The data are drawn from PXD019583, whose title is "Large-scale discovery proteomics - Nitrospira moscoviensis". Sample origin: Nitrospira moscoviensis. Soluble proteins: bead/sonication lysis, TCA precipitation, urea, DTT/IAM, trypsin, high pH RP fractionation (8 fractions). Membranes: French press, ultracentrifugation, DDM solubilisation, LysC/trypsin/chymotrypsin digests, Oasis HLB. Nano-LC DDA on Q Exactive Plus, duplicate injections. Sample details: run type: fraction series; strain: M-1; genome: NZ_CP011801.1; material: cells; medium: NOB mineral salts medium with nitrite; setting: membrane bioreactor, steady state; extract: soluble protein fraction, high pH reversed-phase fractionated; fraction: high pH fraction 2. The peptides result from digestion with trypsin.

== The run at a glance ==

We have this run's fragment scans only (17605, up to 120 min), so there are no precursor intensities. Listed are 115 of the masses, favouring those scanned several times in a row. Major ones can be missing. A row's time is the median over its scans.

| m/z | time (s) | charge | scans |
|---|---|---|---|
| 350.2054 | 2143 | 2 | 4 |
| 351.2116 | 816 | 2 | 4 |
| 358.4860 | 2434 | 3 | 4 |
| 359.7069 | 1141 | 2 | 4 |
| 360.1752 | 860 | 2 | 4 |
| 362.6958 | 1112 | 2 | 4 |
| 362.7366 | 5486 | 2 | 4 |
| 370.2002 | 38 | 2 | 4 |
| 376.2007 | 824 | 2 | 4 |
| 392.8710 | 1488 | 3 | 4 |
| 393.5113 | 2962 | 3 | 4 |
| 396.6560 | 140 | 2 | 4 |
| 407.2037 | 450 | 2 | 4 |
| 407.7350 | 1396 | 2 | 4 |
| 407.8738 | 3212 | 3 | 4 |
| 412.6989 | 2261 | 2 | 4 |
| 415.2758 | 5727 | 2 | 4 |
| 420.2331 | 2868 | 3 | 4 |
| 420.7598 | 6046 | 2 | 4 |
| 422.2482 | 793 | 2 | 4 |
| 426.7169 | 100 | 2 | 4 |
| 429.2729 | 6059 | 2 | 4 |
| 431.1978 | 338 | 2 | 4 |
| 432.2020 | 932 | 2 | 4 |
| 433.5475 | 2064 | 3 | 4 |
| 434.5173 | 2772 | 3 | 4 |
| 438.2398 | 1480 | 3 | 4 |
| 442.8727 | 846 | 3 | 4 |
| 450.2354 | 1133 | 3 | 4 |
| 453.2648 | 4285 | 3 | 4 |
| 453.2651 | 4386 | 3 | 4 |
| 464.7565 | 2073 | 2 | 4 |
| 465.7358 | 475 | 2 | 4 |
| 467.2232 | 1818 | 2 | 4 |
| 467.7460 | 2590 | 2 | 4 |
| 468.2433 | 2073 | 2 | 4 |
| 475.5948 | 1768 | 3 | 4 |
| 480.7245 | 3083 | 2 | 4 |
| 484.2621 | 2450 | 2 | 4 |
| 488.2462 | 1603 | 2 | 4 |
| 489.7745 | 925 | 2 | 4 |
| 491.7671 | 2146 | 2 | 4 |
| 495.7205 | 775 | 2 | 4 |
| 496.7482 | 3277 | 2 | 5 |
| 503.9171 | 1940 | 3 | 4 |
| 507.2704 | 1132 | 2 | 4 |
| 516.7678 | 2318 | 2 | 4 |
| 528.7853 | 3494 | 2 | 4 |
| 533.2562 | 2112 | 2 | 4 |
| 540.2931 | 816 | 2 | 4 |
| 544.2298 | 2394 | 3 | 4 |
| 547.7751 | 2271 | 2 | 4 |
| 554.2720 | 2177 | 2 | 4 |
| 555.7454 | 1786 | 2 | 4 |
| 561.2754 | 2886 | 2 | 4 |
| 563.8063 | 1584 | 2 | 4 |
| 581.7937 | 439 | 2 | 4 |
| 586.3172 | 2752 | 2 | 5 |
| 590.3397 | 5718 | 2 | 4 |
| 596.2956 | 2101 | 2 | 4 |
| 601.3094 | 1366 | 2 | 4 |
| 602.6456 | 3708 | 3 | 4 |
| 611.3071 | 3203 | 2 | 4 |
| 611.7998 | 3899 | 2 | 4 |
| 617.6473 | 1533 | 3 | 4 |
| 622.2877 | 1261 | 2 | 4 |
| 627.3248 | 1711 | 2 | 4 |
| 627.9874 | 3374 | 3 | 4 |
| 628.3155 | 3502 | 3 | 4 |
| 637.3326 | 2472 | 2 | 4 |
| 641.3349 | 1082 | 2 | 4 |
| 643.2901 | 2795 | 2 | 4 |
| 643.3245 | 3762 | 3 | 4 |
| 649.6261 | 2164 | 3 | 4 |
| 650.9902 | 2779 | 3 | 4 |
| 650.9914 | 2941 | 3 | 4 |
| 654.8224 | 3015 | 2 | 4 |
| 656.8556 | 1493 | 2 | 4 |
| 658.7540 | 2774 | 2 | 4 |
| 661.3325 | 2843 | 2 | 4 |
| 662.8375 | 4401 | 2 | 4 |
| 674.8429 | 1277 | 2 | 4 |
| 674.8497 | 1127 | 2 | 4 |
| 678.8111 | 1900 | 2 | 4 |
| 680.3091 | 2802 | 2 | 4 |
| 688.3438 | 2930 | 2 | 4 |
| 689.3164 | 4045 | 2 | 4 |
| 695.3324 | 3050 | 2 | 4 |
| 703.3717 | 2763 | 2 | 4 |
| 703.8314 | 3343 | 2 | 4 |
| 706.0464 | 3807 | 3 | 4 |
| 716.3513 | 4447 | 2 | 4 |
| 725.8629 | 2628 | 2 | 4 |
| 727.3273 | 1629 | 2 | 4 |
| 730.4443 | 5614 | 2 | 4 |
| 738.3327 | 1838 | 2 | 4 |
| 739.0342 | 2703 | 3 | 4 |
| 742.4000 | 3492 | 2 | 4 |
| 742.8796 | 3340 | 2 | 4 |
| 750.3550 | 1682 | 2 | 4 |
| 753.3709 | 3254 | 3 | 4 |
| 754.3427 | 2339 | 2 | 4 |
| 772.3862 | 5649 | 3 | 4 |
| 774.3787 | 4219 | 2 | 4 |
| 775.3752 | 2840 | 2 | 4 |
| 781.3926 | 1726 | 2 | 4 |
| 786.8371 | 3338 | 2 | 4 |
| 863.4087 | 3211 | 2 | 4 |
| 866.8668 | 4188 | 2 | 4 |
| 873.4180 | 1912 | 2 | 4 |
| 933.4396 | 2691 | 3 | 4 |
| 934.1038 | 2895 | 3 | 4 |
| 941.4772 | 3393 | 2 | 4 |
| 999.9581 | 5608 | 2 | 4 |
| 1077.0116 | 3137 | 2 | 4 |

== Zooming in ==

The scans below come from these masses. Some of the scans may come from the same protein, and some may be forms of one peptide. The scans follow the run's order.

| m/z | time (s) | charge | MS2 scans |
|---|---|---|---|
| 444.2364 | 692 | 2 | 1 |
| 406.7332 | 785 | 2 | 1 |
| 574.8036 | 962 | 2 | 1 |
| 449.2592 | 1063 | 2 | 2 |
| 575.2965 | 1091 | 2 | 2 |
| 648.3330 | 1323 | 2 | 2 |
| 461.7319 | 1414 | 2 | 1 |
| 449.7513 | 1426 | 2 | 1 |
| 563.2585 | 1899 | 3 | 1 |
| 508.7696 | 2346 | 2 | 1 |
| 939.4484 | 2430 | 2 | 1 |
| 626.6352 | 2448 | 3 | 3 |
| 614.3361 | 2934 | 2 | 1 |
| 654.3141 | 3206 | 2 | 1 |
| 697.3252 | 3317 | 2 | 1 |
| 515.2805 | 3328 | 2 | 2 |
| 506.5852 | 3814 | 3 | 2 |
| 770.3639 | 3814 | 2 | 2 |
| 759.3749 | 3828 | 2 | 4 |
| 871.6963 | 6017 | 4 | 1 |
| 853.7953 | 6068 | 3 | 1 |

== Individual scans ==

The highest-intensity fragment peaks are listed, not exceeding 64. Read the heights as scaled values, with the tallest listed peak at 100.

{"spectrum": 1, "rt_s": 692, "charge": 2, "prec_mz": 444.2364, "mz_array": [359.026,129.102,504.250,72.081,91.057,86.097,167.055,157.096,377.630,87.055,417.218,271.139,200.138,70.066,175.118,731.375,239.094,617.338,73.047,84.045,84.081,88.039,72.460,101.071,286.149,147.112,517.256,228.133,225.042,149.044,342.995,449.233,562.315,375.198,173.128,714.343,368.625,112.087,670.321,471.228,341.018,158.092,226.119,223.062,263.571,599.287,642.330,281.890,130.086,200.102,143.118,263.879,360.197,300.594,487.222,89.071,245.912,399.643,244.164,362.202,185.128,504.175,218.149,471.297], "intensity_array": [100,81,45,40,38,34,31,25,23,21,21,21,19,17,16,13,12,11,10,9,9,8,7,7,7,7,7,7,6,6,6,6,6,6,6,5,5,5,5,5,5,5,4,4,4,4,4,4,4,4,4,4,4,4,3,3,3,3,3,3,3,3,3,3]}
Assignment: GVNLSGGQR
Certainty: near certain
Peak assignments:
72.081  Imm-V
84.045  Imm-Q-NH3
86.097  Imm-L/I
87.055  Imm-N
101.071  Imm-Q
112.087  Imm-R-NH3
129.102  a(2)+
157.096  b(2)+
158.092  y(1)-NH3+
175.118  y(1)+
200.138  int NL-CO
228.133  int NL
271.139  b(3)+
286.149  y(2)-NH3+
360.197  y(3)+
417.218  y(4)+
487.222  y(5)-NH3+
504.250  y(5)+
617.338  y(6)+
714.343  y(7)-NH3+
731.375  y(7)+

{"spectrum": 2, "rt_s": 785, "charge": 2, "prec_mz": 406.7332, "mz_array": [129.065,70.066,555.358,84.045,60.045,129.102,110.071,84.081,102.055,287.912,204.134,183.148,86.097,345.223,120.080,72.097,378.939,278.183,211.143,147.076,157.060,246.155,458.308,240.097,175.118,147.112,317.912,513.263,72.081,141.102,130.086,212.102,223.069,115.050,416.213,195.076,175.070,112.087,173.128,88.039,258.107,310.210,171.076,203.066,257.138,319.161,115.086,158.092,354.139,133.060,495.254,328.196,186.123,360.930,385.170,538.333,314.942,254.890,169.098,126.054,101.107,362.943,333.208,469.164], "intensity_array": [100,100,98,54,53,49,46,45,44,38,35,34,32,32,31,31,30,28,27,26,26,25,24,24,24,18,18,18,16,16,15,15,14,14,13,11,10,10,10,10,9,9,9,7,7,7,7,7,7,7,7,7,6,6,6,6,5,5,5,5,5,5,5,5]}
Assignment: EQPLVAR
Certainty: near certain
Peak assignments:
70.066  Imm-P
72.081  Imm-V
84.045  Imm-E-H2O
86.097  Imm-L/I
102.055  a(1)+
112.087  Imm-R-NH3
158.092  y(1)-NH3+
175.118  y(1)+
240.097  b(2)-H2O+
246.155  y(2)+
258.107  b(2)+
278.183  y(5)++
310.210  int PLV
328.196  y(3)-NH3+
345.223  y(3)+
458.308  y(4)+
538.333  y(5)-NH3+
555.358  y(5)+

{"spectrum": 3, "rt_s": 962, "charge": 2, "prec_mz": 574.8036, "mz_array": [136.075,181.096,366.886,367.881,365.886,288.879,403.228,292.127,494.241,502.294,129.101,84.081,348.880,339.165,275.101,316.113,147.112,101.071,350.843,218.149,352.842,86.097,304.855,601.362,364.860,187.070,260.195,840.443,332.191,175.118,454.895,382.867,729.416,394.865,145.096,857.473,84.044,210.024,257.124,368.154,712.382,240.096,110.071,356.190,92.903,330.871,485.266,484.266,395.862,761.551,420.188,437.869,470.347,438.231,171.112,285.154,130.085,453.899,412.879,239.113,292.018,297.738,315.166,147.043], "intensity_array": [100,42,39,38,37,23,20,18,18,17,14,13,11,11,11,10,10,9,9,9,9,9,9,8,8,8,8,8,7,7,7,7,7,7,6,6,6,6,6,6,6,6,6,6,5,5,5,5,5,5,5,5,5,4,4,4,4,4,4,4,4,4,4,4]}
Assignment: YQQQVVANAK
Certainty: near certain
Peak assignments:
84.044  Imm-Q-NH3
84.081  Imm-K-NH3
101.071  Imm-Q
129.101  y(1)-H2O+
130.085  y(1)-NH3+
136.075  Imm-Y
147.112  y(1)+
218.149  y(2)+
257.124  int ANA
275.101  b(2)-NH3+
285.154  int VAN
292.127  b(2)+
315.166  y(3)-NH3+
332.191  y(3)+
356.190  int QQV
403.228  y(4)+
420.188  b(3)+
485.266  y(5)-NH3+
502.294  y(5)+
601.362  y(6)+
729.416  y(7)+
840.443  y(8)-NH3+
857.473  y(8)+

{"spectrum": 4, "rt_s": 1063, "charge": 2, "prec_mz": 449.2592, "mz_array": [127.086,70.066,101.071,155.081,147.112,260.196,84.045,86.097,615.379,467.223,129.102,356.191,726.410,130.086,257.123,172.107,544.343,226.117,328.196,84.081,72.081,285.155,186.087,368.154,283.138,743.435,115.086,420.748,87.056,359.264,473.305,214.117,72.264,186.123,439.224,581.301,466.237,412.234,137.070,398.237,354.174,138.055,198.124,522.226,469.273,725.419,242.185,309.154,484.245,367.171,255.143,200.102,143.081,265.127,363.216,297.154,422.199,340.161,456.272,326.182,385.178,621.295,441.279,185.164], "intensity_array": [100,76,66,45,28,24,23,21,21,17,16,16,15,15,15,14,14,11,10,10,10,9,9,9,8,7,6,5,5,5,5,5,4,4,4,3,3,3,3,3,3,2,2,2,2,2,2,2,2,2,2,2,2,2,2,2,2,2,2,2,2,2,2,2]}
Assignment: GPQAANVLK
Certainty: near certain
Peak assignments:
70.066  Imm-P
72.081  Imm-V
84.045  Imm-Q-NH3
84.081  Imm-K-NH3
86.097  Imm-L/I
87.056  Imm-N
101.071  Imm-Q
115.086  int AA-CO
127.086  a(2)+
129.102  y(1)-H2O+
130.086  y(1)-NH3+
137.070  b(2)-H2O+
143.081  int AA
147.112  y(1)+
155.081  b(2)+
172.107  int QA-CO
186.087  int AN
186.123  int NV-CO
198.124  int PQ-CO
200.102  int QA
214.117  int NV
226.117  int PQ
242.185  y(2)-H2O+
255.143  a(3)+
257.123  int AAN
260.196  y(2)+
265.127  b(3)-H2O+
283.138  b(3)+
285.155  int ANV
297.154  int PQA
326.182  a(4)+
354.174  b(4)+
356.191  int AANV
359.264  y(3)+
385.178  int QAAN
398.237  int ANVL
412.234  y(8)-NH3++
420.748  y(8)++
473.305  y(4)+
522.226  b(6)-NH3+
544.343  y(5)+
581.301  int PQAANV
615.379  y(6)+
621.295  b(7)-NH3+
726.410  y(7)-NH3+
743.435  y(7)+

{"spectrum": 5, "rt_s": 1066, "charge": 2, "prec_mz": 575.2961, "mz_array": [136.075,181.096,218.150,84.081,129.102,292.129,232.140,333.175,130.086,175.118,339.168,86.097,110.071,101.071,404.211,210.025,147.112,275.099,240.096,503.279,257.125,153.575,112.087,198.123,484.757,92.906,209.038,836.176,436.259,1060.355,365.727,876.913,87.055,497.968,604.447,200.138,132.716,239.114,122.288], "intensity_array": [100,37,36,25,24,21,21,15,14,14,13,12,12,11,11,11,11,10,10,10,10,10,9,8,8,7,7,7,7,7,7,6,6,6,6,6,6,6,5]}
Against scan 3, this peptide measures about 0.99 Da heavier. Recurring here: that scan's b(2)+, y(1)+ and y(2)+. Shifted by that mass: that scan's y(3)+ to 333.175, y(4)+ to 404.211, y(5)+ to 503.279.
Assignment: YQQQVVAN(deam)AK
Certainty: near certain
Peak assignments:
84.081  Imm-K-NH3
101.071  Imm-Q
129.102  y(1)-H2O+
130.086  y(1)-NH3+
136.075  Imm-Y
147.112  y(1)+
200.138  y(2)-H2O+
218.150  y(2)+
257.125  int QQ
275.099  b(2)-NH3+
292.129  b(2)+
333.175  y(3)+
404.211  y(4)+
503.279  y(5)+

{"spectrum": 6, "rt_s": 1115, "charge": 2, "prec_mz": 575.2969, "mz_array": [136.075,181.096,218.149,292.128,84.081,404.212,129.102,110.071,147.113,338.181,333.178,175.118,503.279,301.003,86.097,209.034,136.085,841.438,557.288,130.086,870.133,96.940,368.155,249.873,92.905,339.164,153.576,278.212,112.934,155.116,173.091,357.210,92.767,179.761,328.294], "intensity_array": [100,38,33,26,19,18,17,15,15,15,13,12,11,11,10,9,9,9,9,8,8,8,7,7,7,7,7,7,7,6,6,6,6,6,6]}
The same precursor as scan 5. Shared peaks include that scan's b(2)+, y(1)+, y(2)+, y(3)+, y(4)+ and y(5)+.
Assignment: YQQQVVAN(deam)AK
Certainty: near certain
Peak assignments:
84.081  Imm-K-NH3
129.102  y(1)-H2O+
130.086  y(1)-NH3+
136.075  Imm-Y
147.113  y(1)+
218.149  y(2)+
292.128  b(2)+
333.178  y(3)+
404.212  y(4)+
503.279  y(5)+
841.438  y(8)-NH3+

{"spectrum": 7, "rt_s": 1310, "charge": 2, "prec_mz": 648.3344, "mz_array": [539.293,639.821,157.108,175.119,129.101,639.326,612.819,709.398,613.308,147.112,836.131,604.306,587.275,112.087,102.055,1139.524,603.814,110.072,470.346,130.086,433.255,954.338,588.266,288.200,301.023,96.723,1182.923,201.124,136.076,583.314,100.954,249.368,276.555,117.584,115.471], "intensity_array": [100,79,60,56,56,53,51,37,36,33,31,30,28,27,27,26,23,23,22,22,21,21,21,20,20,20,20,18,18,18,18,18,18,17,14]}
Assignment: unknown

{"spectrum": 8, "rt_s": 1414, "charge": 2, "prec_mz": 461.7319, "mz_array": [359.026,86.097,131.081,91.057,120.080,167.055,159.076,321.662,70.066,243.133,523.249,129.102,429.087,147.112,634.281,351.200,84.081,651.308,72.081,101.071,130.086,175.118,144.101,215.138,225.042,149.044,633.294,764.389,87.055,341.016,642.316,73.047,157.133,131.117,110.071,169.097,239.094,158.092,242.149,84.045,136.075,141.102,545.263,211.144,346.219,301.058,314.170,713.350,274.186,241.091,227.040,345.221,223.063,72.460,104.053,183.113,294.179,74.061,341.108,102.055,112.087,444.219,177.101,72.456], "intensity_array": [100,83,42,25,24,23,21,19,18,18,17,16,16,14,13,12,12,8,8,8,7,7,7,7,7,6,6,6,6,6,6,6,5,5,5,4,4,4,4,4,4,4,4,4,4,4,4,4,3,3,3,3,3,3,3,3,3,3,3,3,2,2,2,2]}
Assignment: SALQGDGFK
Certainty: near certain
Peak assignments:
84.045  Imm-Q-NH3
84.081  Imm-K-NH3
86.097  Imm-L/I
101.071  Imm-Q
120.080  Imm-F
129.102  y(1)-H2O+
130.086  y(1)-NH3+
131.081  a(2)+
147.112  y(1)+
159.076  b(2)+
294.179  y(2)+
351.200  y(3)+
523.249  y(5)+
633.294  y(6)-H2O+
634.281  y(6)-NH3+
651.308  y(6)+
764.389  y(7)+

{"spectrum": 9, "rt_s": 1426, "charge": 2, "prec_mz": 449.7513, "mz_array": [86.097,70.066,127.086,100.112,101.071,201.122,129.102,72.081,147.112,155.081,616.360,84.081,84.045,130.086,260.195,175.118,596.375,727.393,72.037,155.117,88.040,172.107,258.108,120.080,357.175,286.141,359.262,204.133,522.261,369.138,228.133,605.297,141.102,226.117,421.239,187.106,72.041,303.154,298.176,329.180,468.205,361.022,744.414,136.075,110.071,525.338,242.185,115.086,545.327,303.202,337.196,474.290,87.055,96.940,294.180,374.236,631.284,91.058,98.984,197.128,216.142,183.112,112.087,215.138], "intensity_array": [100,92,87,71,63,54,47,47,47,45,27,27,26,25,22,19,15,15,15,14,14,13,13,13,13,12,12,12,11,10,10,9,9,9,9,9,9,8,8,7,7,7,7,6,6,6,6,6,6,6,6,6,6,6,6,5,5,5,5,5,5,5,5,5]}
Against scan 4, the neutral mass is about 0.98 Da heavier. The peaks in common include that scan's b(2)+, y(1)+, y(2)+ and y(3)+. Moved by the same mass, divided by the ion's charge: scan 4's y(4)+ to 474.290, y(5)+ to 545.327, y(6)+ to 616.360, y(7)+ to 744.414, y(8)++ to 421.239.
Assignment: GPQAAN(deam)VLK
Certainty: near certain
Peak assignments:
70.066  Imm-P
72.081  Imm-V
84.045  Imm-Q-NH3
84.081  Imm-K-NH3
86.097  Imm-L/I
101.071  Imm-Q
127.086  a(2)+
129.102  y(1)-H2O+
130.086  y(1)-NH3+
147.112  y(1)+
155.081  b(2)+
226.117  int PQ
242.185  y(2)-H2O+
258.108  int AAN(deam)
260.195  y(2)+
357.175  int AAN(deam)V
359.262  y(3)+
421.239  y(8)++
474.290  y(4)+
545.327  y(5)+
616.360  y(6)+
727.393  y(7)-NH3+
744.414  y(7)+

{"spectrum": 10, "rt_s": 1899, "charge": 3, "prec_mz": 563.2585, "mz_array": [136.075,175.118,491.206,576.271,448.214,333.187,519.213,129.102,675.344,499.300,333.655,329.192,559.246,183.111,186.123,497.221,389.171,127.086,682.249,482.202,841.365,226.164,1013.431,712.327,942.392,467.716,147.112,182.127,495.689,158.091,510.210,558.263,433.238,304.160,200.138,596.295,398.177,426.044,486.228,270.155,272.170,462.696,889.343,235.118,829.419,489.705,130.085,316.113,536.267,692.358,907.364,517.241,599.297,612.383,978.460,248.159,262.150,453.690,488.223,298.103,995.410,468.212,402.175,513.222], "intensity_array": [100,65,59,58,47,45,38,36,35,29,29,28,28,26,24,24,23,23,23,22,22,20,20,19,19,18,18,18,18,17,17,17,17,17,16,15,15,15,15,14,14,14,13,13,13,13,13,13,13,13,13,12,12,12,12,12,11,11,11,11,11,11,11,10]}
Assignment: YGTPHADEAAVQDASR
Certainty: very likely
Peak assignments:
136.075  Imm-Y
158.091  y(1)-NH3+
175.118  y(1)+
262.150  y(2)+
298.103  int ADE-H2O
316.113  int ADE
333.187  y(3)+
448.214  y(4)+
462.696  b(9)-H2O++
558.263  y(5)-H2O+
559.246  y(5)-NH3+
576.271  y(5)+
675.344  y(6)+
942.392  b(9)+
995.410  b(10)-H2O+
1013.431  b(10)+

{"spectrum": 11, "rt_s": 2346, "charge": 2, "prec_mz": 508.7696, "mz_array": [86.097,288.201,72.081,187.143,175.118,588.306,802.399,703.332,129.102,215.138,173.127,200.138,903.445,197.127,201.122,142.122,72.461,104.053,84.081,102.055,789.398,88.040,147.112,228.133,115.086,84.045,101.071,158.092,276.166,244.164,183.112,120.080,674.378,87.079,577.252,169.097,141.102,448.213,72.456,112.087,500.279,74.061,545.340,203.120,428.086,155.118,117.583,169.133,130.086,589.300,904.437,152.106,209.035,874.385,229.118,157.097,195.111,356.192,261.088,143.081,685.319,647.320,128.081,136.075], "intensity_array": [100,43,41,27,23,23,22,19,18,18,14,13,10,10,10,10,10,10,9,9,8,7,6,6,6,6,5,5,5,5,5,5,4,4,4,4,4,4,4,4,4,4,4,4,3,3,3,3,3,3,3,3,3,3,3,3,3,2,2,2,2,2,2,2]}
Assignment: ITVDGQDLR
Certainty: near certain
Peak assignments:
72.081  Imm-V
74.061  Imm-T
84.045  Imm-Q-NH3
86.097  Imm-L/I
88.040  Imm-D
101.071  Imm-Q
112.087  Imm-R-NH3
158.092  y(1)-NH3+
173.127  int TV-CO
175.118  y(1)+
183.112  int TV-H2O
187.143  a(2)+
197.127  b(2)-H2O+
201.122  int TV
215.138  b(2)+
229.118  int DL
288.201  y(2)+
588.306  y(5)+
685.319  y(6)-H2O+
703.332  y(6)+
802.399  y(7)+
903.445  y(8)+

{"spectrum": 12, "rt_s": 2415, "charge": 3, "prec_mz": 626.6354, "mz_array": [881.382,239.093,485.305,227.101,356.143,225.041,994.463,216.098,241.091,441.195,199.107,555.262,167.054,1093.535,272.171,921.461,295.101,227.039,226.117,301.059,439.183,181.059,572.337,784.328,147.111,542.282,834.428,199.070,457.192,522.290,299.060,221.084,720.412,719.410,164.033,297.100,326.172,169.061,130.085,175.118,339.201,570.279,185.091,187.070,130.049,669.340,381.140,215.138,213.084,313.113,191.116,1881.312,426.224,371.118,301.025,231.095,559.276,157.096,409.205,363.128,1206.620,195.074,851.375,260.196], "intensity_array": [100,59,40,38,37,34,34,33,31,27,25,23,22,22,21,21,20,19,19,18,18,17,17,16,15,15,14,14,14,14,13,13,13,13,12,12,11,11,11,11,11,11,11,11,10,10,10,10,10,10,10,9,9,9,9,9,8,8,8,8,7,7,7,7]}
Assignment: SQPEETLVLPNDEHNR
Certainty: near certain
Peak assignments:
175.118  y(1)+
199.070  b(2)-NH3+
216.098  b(2)+
356.143  int PEE
426.224  y(3)+
441.195  y(7)++
457.192  int PEET
555.262  y(4)+
570.279  int PEETL
669.340  int PEETLV
784.328  y(6)+
881.382  y(7)+
994.463  y(8)+
1093.535  y(9)+
1206.620  y(10)+

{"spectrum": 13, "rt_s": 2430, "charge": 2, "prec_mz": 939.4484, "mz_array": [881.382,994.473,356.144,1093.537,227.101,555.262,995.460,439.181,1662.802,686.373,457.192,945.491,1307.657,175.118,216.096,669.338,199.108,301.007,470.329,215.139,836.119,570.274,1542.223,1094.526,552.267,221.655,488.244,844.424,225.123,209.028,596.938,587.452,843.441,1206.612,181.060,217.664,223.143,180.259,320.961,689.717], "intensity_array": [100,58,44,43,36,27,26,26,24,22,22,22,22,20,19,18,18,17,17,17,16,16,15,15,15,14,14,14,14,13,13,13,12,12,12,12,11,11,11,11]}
The same neutral mass as scan 12, at another charge and at about the same time. The peaks in common include that scan's b(2)+, y(1)+, y(4)+, y(7)+, y(8)+, y(9)+ and y(10)+.
Assignment: SQPEETLVLPNDEHNR
Certainty: near certain
Peak assignments:
175.118  y(1)+
216.096  b(2)+
356.144  int PEE
457.192  int PEET
555.262  y(4)+
570.274  int PEETL
669.338  int PEETLV
881.382  y(7)+
994.473  y(8)+
1093.537  y(9)+
1206.612  y(10)+
1307.657  y(11)+
1662.802  y(14)+

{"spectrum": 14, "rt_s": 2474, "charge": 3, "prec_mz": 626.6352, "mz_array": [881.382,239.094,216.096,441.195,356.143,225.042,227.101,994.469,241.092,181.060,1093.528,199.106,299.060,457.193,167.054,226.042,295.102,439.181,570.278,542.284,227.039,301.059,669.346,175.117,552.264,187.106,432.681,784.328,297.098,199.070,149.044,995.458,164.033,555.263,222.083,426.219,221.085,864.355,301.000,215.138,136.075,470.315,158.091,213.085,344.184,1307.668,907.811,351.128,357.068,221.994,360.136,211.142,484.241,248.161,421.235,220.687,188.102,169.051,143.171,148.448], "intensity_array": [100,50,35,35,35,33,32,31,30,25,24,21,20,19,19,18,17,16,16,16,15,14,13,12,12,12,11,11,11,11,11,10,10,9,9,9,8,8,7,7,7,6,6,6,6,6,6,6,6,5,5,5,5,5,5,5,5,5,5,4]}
The same precursor as scan 12. Recurring here: scan 12's y(1)+, y(3)+, y(4)+, y(6)+, y(7)+, y(7)++, y(8)+ and y(9)+.
Assignment: SQPEETLVLPNDEHNR
Certainty: near certain
Peak assignments:
158.091  y(1)-NH3+
175.117  y(1)+
188.102  a(2)+
199.070  b(2)-NH3+
216.096  b(2)+
356.143  int PEE
360.136  int EET
426.219  y(3)+
432.681  y(7)-NH3++
441.195  y(7)++
457.193  int PEET
555.263  y(4)+
570.278  int PEETL
669.346  int PEETLV
784.328  y(6)+
864.355  y(7)-NH3+
881.382  y(7)+
994.469  y(8)+
1093.528  y(9)+
1307.668  y(11)+

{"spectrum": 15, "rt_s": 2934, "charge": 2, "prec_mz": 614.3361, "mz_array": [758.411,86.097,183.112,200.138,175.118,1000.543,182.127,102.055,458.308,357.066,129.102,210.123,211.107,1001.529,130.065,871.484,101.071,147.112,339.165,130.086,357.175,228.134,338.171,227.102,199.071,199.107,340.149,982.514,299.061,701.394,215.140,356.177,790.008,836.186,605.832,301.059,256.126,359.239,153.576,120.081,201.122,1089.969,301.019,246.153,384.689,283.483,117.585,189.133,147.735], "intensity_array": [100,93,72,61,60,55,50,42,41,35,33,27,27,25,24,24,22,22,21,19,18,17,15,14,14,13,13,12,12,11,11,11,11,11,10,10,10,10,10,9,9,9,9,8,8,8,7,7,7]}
Assignment: QVEIGQDVLAR
Certainty: near certain
Peak assignments:
86.097  Imm-L/I
101.071  a(1)+
102.055  Imm-E
175.118  y(1)+
200.138  a(2)+
210.123  b(2)-H2O+
211.107  b(2)-NH3+
228.134  b(2)+
246.153  y(2)+
339.165  b(3)-H2O+
340.149  b(3)-NH3+
357.175  b(3)+
359.239  y(3)+
458.308  y(4)+
605.832  precursor-NH3++
701.394  y(6)+
758.411  y(7)+
871.484  y(8)+
982.514  b(9)+
1000.543  y(9)+

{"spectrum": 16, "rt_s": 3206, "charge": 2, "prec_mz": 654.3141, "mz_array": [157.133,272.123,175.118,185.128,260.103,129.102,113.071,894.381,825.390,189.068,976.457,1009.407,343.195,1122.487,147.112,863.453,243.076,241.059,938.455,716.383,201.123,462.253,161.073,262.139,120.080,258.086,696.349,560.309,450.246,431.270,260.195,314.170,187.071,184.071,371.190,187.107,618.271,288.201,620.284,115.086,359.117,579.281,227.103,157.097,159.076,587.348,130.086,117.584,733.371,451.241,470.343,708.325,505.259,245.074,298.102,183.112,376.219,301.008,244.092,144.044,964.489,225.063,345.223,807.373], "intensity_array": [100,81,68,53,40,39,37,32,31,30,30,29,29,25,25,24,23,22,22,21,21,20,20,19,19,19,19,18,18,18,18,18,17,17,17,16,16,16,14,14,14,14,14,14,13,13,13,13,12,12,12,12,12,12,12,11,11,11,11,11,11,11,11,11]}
Assignment: AILDGEEEGFAR via the M+1 peak
Certainty: near certain
Peak assignments:
120.080  Imm-F
157.133  a(2)+
175.118  y(1)+
185.128  b(2)+
450.246  y(4)+
579.281  y(5)+
708.325  y(6)+
894.381  y(8)+
1009.407  y(9)+
1122.487  y(10)+

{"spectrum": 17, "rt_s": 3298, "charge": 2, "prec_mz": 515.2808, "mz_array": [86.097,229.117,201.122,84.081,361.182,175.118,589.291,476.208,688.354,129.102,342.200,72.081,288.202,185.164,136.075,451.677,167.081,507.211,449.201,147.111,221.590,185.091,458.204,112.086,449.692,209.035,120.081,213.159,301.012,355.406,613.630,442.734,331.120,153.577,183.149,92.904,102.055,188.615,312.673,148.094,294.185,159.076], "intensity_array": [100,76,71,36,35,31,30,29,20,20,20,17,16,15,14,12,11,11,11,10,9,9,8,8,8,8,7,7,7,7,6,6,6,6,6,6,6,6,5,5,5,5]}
Assignment: DLLVIN(deam)GER
Certainty: near certain
Peak assignments:
72.081  Imm-V
86.097  Imm-L/I
102.055  Imm-E
112.086  Imm-R-NH3
175.118  y(1)+
185.164  int LV-CO
201.122  a(2)+
213.159  int LV
229.117  b(2)+
342.200  b(3)+
361.182  y(3)+
476.208  y(4)+
589.291  y(5)+
688.354  y(6)+

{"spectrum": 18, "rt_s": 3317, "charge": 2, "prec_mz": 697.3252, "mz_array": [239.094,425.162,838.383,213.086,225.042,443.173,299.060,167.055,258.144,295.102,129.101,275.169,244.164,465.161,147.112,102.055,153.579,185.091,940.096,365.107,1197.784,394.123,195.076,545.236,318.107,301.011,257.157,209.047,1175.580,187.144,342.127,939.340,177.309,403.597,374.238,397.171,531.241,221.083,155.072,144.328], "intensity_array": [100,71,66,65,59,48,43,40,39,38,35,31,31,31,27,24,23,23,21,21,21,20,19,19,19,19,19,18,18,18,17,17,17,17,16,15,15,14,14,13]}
Assignment: (pyro)-QTETIDYDAVQK
Certainty: near certain
Peak assignments:
102.055  Imm-E
129.101  y(1)-H2O+
147.112  y(1)+
185.091  a(2)+
195.076  b(2)-H2O+
213.086  b(2)+
257.157  y(2)-H2O+
258.144  y(2)-NH3+
275.169  y(2)+
342.127  b(3)+
374.238  y(3)+
394.123  int DYD
425.162  b(4)-H2O+
443.173  b(4)+
465.161  int DYDA
838.383  y(7)+

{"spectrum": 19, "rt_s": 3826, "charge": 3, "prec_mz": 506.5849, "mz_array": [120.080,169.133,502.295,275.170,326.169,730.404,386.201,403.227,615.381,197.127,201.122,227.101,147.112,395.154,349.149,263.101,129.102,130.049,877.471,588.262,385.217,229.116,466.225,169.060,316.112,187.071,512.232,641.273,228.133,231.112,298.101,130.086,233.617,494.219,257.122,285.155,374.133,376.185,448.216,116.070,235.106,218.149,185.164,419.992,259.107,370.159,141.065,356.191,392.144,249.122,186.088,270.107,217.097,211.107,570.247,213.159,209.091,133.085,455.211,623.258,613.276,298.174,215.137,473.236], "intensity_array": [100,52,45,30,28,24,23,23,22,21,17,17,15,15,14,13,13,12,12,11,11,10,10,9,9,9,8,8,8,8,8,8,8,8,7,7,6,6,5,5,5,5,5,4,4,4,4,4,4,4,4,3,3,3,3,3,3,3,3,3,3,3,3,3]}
Assignment: EGEPVEFDIVQGAK
Certainty: near certain
Peak assignments:
120.080  Imm-F
129.102  y(1)-H2O+
130.086  y(1)-NH3+
147.112  y(1)+
169.060  b(2)-H2O+
169.133  int PV-CO
185.164  int IV-CO
186.088  int QG
187.071  b(2)+
197.127  int PV
201.122  y(2)-NH3+
209.091  int EP-H2O
211.107  int VE-H2O
213.159  int IV
218.149  y(2)+
227.101  int EP
228.133  int VQ
229.116  int VE
235.106  int FD-CO
257.122  int QGA
263.101  int FD
275.170  y(3)+
285.155  int VQG
298.101  b(3)-H2O+
316.112  b(3)+
326.169  int EPV
356.191  int VQGA
374.133  int EFD-H2O
376.185  int VEF
385.217  y(4)-H2O+
386.201  y(4)-NH3+
392.144  int EFD
395.154  b(4)-H2O+
403.227  y(4)+
455.211  int EPVE
473.236  int PVEF
494.219  b(5)-H2O+
502.295  y(5)+
512.232  b(5)+
588.262  int PVEFD
613.276  a(6)+
615.381  y(6)+
623.258  b(6)-H2O+
641.273  b(6)+
730.404  y(7)+
877.471  y(8)+

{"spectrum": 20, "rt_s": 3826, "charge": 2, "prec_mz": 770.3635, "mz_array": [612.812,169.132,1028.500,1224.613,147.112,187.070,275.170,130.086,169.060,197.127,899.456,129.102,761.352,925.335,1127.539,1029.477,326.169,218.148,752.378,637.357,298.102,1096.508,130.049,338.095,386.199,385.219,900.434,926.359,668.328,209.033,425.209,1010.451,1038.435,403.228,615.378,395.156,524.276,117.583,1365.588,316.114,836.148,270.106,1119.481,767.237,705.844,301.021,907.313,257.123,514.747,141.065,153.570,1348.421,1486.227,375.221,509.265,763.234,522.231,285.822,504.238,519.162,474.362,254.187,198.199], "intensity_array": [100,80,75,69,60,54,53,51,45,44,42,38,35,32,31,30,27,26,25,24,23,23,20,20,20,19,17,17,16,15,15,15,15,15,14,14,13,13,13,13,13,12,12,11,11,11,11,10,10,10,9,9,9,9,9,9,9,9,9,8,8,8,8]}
Compared with scan 19, this peptide measures about 21.98 Da heavier. The peaks in common include scan 19's b(2)+, b(3)+, y(1)+, y(2)+, y(3)+, y(4)+ and y(6)+. Moved by the same mass: scan 19's y(8)+ to 899.456.
Assignment: EGEPVEFDIVQGAK plus a sodium ion in place of a proton (+21.982 Da), site not determined
Certainty: very likely
Peak assignments:
129.102  y(1)-H2O+
130.086  y(1)-NH3+
147.112  y(1)+
169.060  b(2)-H2O+
169.132  int PV-CO
187.070  b(2)+
197.127  int PV
218.148  y(2)+
257.123  int QGA
275.170  y(3)+
298.102  b(3)-H2O+
316.114  b(3)+
326.169  int EPV
385.219  y(4)-H2O+
386.199  y(4)-NH3+
395.156  b(4)-H2O+
403.228  y(4)+
514.747  y(9)++
612.812  y(11)++
615.378  y(6)+
668.328  y(12)-H2O++
705.844  y(13)++
761.352  precursor-H2O++
899.456  y(8)+
1028.500  y(9)+
1038.435  b(9)+
1119.481  b(10)-H2O+
1224.613  y(11)+

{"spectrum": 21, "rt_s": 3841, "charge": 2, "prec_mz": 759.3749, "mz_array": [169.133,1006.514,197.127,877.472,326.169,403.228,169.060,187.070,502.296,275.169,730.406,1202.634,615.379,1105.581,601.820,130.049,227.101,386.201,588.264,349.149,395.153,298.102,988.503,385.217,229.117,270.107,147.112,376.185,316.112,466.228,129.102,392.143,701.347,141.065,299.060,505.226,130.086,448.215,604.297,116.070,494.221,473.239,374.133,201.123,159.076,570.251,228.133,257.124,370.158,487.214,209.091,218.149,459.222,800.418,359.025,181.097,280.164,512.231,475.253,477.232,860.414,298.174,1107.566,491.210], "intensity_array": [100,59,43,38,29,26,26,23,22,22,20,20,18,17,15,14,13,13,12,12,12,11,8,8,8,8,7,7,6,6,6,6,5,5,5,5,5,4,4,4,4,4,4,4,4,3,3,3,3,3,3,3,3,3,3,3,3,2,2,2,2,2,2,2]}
Same neutral mass as scan 19, at another charge and at about the same time. Shared peaks include that scan's y(1)+, y(2)+, y(3)+, y(4)+, y(5)+, y(6)+, y(7)+ and y(8)+.
Assignment: EGEPVEFDIVQGAK
Certainty: near certain
Peak assignments:
129.102  y(1)-H2O+
130.086  y(1)-NH3+
147.112  y(1)+
159.076  a(2)+
169.060  b(2)-H2O+
169.133  int PV-CO
187.070  b(2)+
197.127  int PV
201.123  y(2)-NH3+
209.091  int EP-H2O
218.149  y(2)+
227.101  int EP
228.133  int VQ
229.117  int VE
257.124  int QGA
275.169  y(3)+
298.102  b(3)-H2O+
316.112  b(3)+
326.169  int EPV
374.133  int EFD-H2O
376.185  int VEF
385.217  y(4)-H2O+
386.201  y(4)-NH3+
392.143  int EFD
395.153  b(4)-H2O+
403.228  y(4)+
473.239  int PVEF
475.253  int FDIV
491.210  int VEFD
494.221  b(5)-H2O+
502.296  y(5)+
505.226  int EFDI
512.231  b(5)+
588.264  int PVEFD
601.820  y(11)++
615.379  y(6)+
701.347  int PVEFDI
730.406  y(7)+
877.472  y(8)+
988.503  y(9)-H2O+
1006.514  y(9)+
1105.581  y(10)+
1202.634  y(11)+

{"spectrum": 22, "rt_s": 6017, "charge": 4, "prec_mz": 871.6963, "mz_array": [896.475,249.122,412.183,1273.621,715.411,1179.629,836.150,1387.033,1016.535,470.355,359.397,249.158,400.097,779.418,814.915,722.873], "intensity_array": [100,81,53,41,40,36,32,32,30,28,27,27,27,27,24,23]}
Assignment: TFYITTPIYYVNDVPHIGHAYTTVAADVLAR via the M+2 peak
Certainty: toss-up
Also possible: TFYITTPIYYVN(deam)DVPHIGHAYTTVAADVLAR via the M+1 peak - long shot
Either deamidation, or the instrument picked a heavier isotope.
Peak assignments (top candidate):
249.122  b(2)+
412.183  b(3)+
715.411  y(7)+
722.873  y(14)++
779.418  y(15)++
896.475  y(17)++
1179.629  y(11)+

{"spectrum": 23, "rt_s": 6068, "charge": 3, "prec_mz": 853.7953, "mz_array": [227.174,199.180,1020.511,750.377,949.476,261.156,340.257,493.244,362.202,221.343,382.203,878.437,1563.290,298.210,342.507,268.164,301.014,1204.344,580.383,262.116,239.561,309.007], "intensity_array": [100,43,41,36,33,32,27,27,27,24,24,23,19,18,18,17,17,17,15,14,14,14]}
Assignment: LLLIASENFASPAVLAAQGSLMTNK
Certainty: very likely
Peak assignments:
199.180  a(2)+
227.174  b(2)+
261.156  y(2)+
262.116  int NF
268.164  int PAV
298.210  int LIA
340.257  b(3)+
362.202  y(3)+
493.244  y(4)+
750.377  y(7)+
878.437  y(8)+
949.476  y(9)+
1020.511  y(10)+

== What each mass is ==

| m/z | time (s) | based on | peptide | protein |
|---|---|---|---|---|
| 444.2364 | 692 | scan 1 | GVNLSGGQR | msbA |
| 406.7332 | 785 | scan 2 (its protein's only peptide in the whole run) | EQPLVAR | Teneurin NHL domain-containing protein (A0A0K2GGC8) (rests on one peptide) |
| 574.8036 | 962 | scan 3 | YQQQVVANAK | glyA |
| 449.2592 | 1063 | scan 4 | GPQAANVLK | cspE |
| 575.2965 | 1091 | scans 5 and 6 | YQQQVVAN(deam)AK | glyA |
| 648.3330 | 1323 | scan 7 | unassigned | - |
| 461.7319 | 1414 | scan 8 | SALQGDGFK | cspE |
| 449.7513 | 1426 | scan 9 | GPQAAN(deam)VLK | cspE |
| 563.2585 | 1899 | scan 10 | YGTPHADEAAVQDASR | msbA |
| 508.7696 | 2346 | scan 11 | ITVDGQDLR | msbA |
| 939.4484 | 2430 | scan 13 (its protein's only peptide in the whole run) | SQPEETLVLPNDEHNR | Putative Mercuric reductase (A0A0K2G917) (rests on one peptide) |
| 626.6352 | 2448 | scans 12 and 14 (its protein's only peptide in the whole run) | SQPEETLVLPNDEHNR | Putative Mercuric reductase (A0A0K2G917) (rests on one peptide) |
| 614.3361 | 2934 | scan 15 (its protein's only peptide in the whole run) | QVEIGQDVLAR | xseA (rests on one peptide) |
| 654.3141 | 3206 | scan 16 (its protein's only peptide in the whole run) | AILDGEEEGFAR via the M+1 peak | Putative Mercuric reductase (A0A0K2G917) (rests on one peptide) |
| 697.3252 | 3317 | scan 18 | (pyro)-QTETIDYDAVQK | glyA |
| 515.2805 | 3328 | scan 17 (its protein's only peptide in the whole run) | DLLVIN(deam)GER | VCBS repeat-containing protein (A0A0K2G745) (rests on one peptide) |
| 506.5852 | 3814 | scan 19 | EGEPVEFDIVQGAK | cspE |
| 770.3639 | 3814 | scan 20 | EGEPVEFDIVQGAK + a sodium ion in place of a proton (+21.982 Da) (site open) | cspE |
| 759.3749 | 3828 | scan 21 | EGEPVEFDIVQGAK | cspE |
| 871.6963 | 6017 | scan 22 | TFYITTPIYYVNDVPHIGHAYTTVAADVLAR via the M+2 peak (uncertain) | metG, if the peptide is right |
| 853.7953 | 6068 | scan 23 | LLLIASENFASPAVLAAQGSLMTNK | glyA |

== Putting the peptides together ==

- Scans 1, 10 and 11: 3 peptides of Lipid A export ATP-binding/permease protein MsbA (msbA, A0A0K2GHZ7). These scans cover residues 375-383, 414-429 and 452-460 of its 562 residues.
- Scans 3, 5, 6, 18 and 23: 3 peptides of Serine hydroxymethyltransferase (glyA, A0A0K2G6K8). These scans cover residues 33-57, 153-164 and 288-297 of its 420 residues.
- Scans 4, 8, 9, 19, 20 and 21: 3 peptides of DNA-binding transcriptional repressor (cspE, A0A0K2GBE9). These scans cover residues 32-40 and 44-66 of its 72 residues.
- Scans 12, 13, 14 and 16: 2 peptides of Putative Mercuric reductase (NITMOv2_1011, A0A0K2G917). These scans cover residues 2-17 and 423-434 of its 517 residues.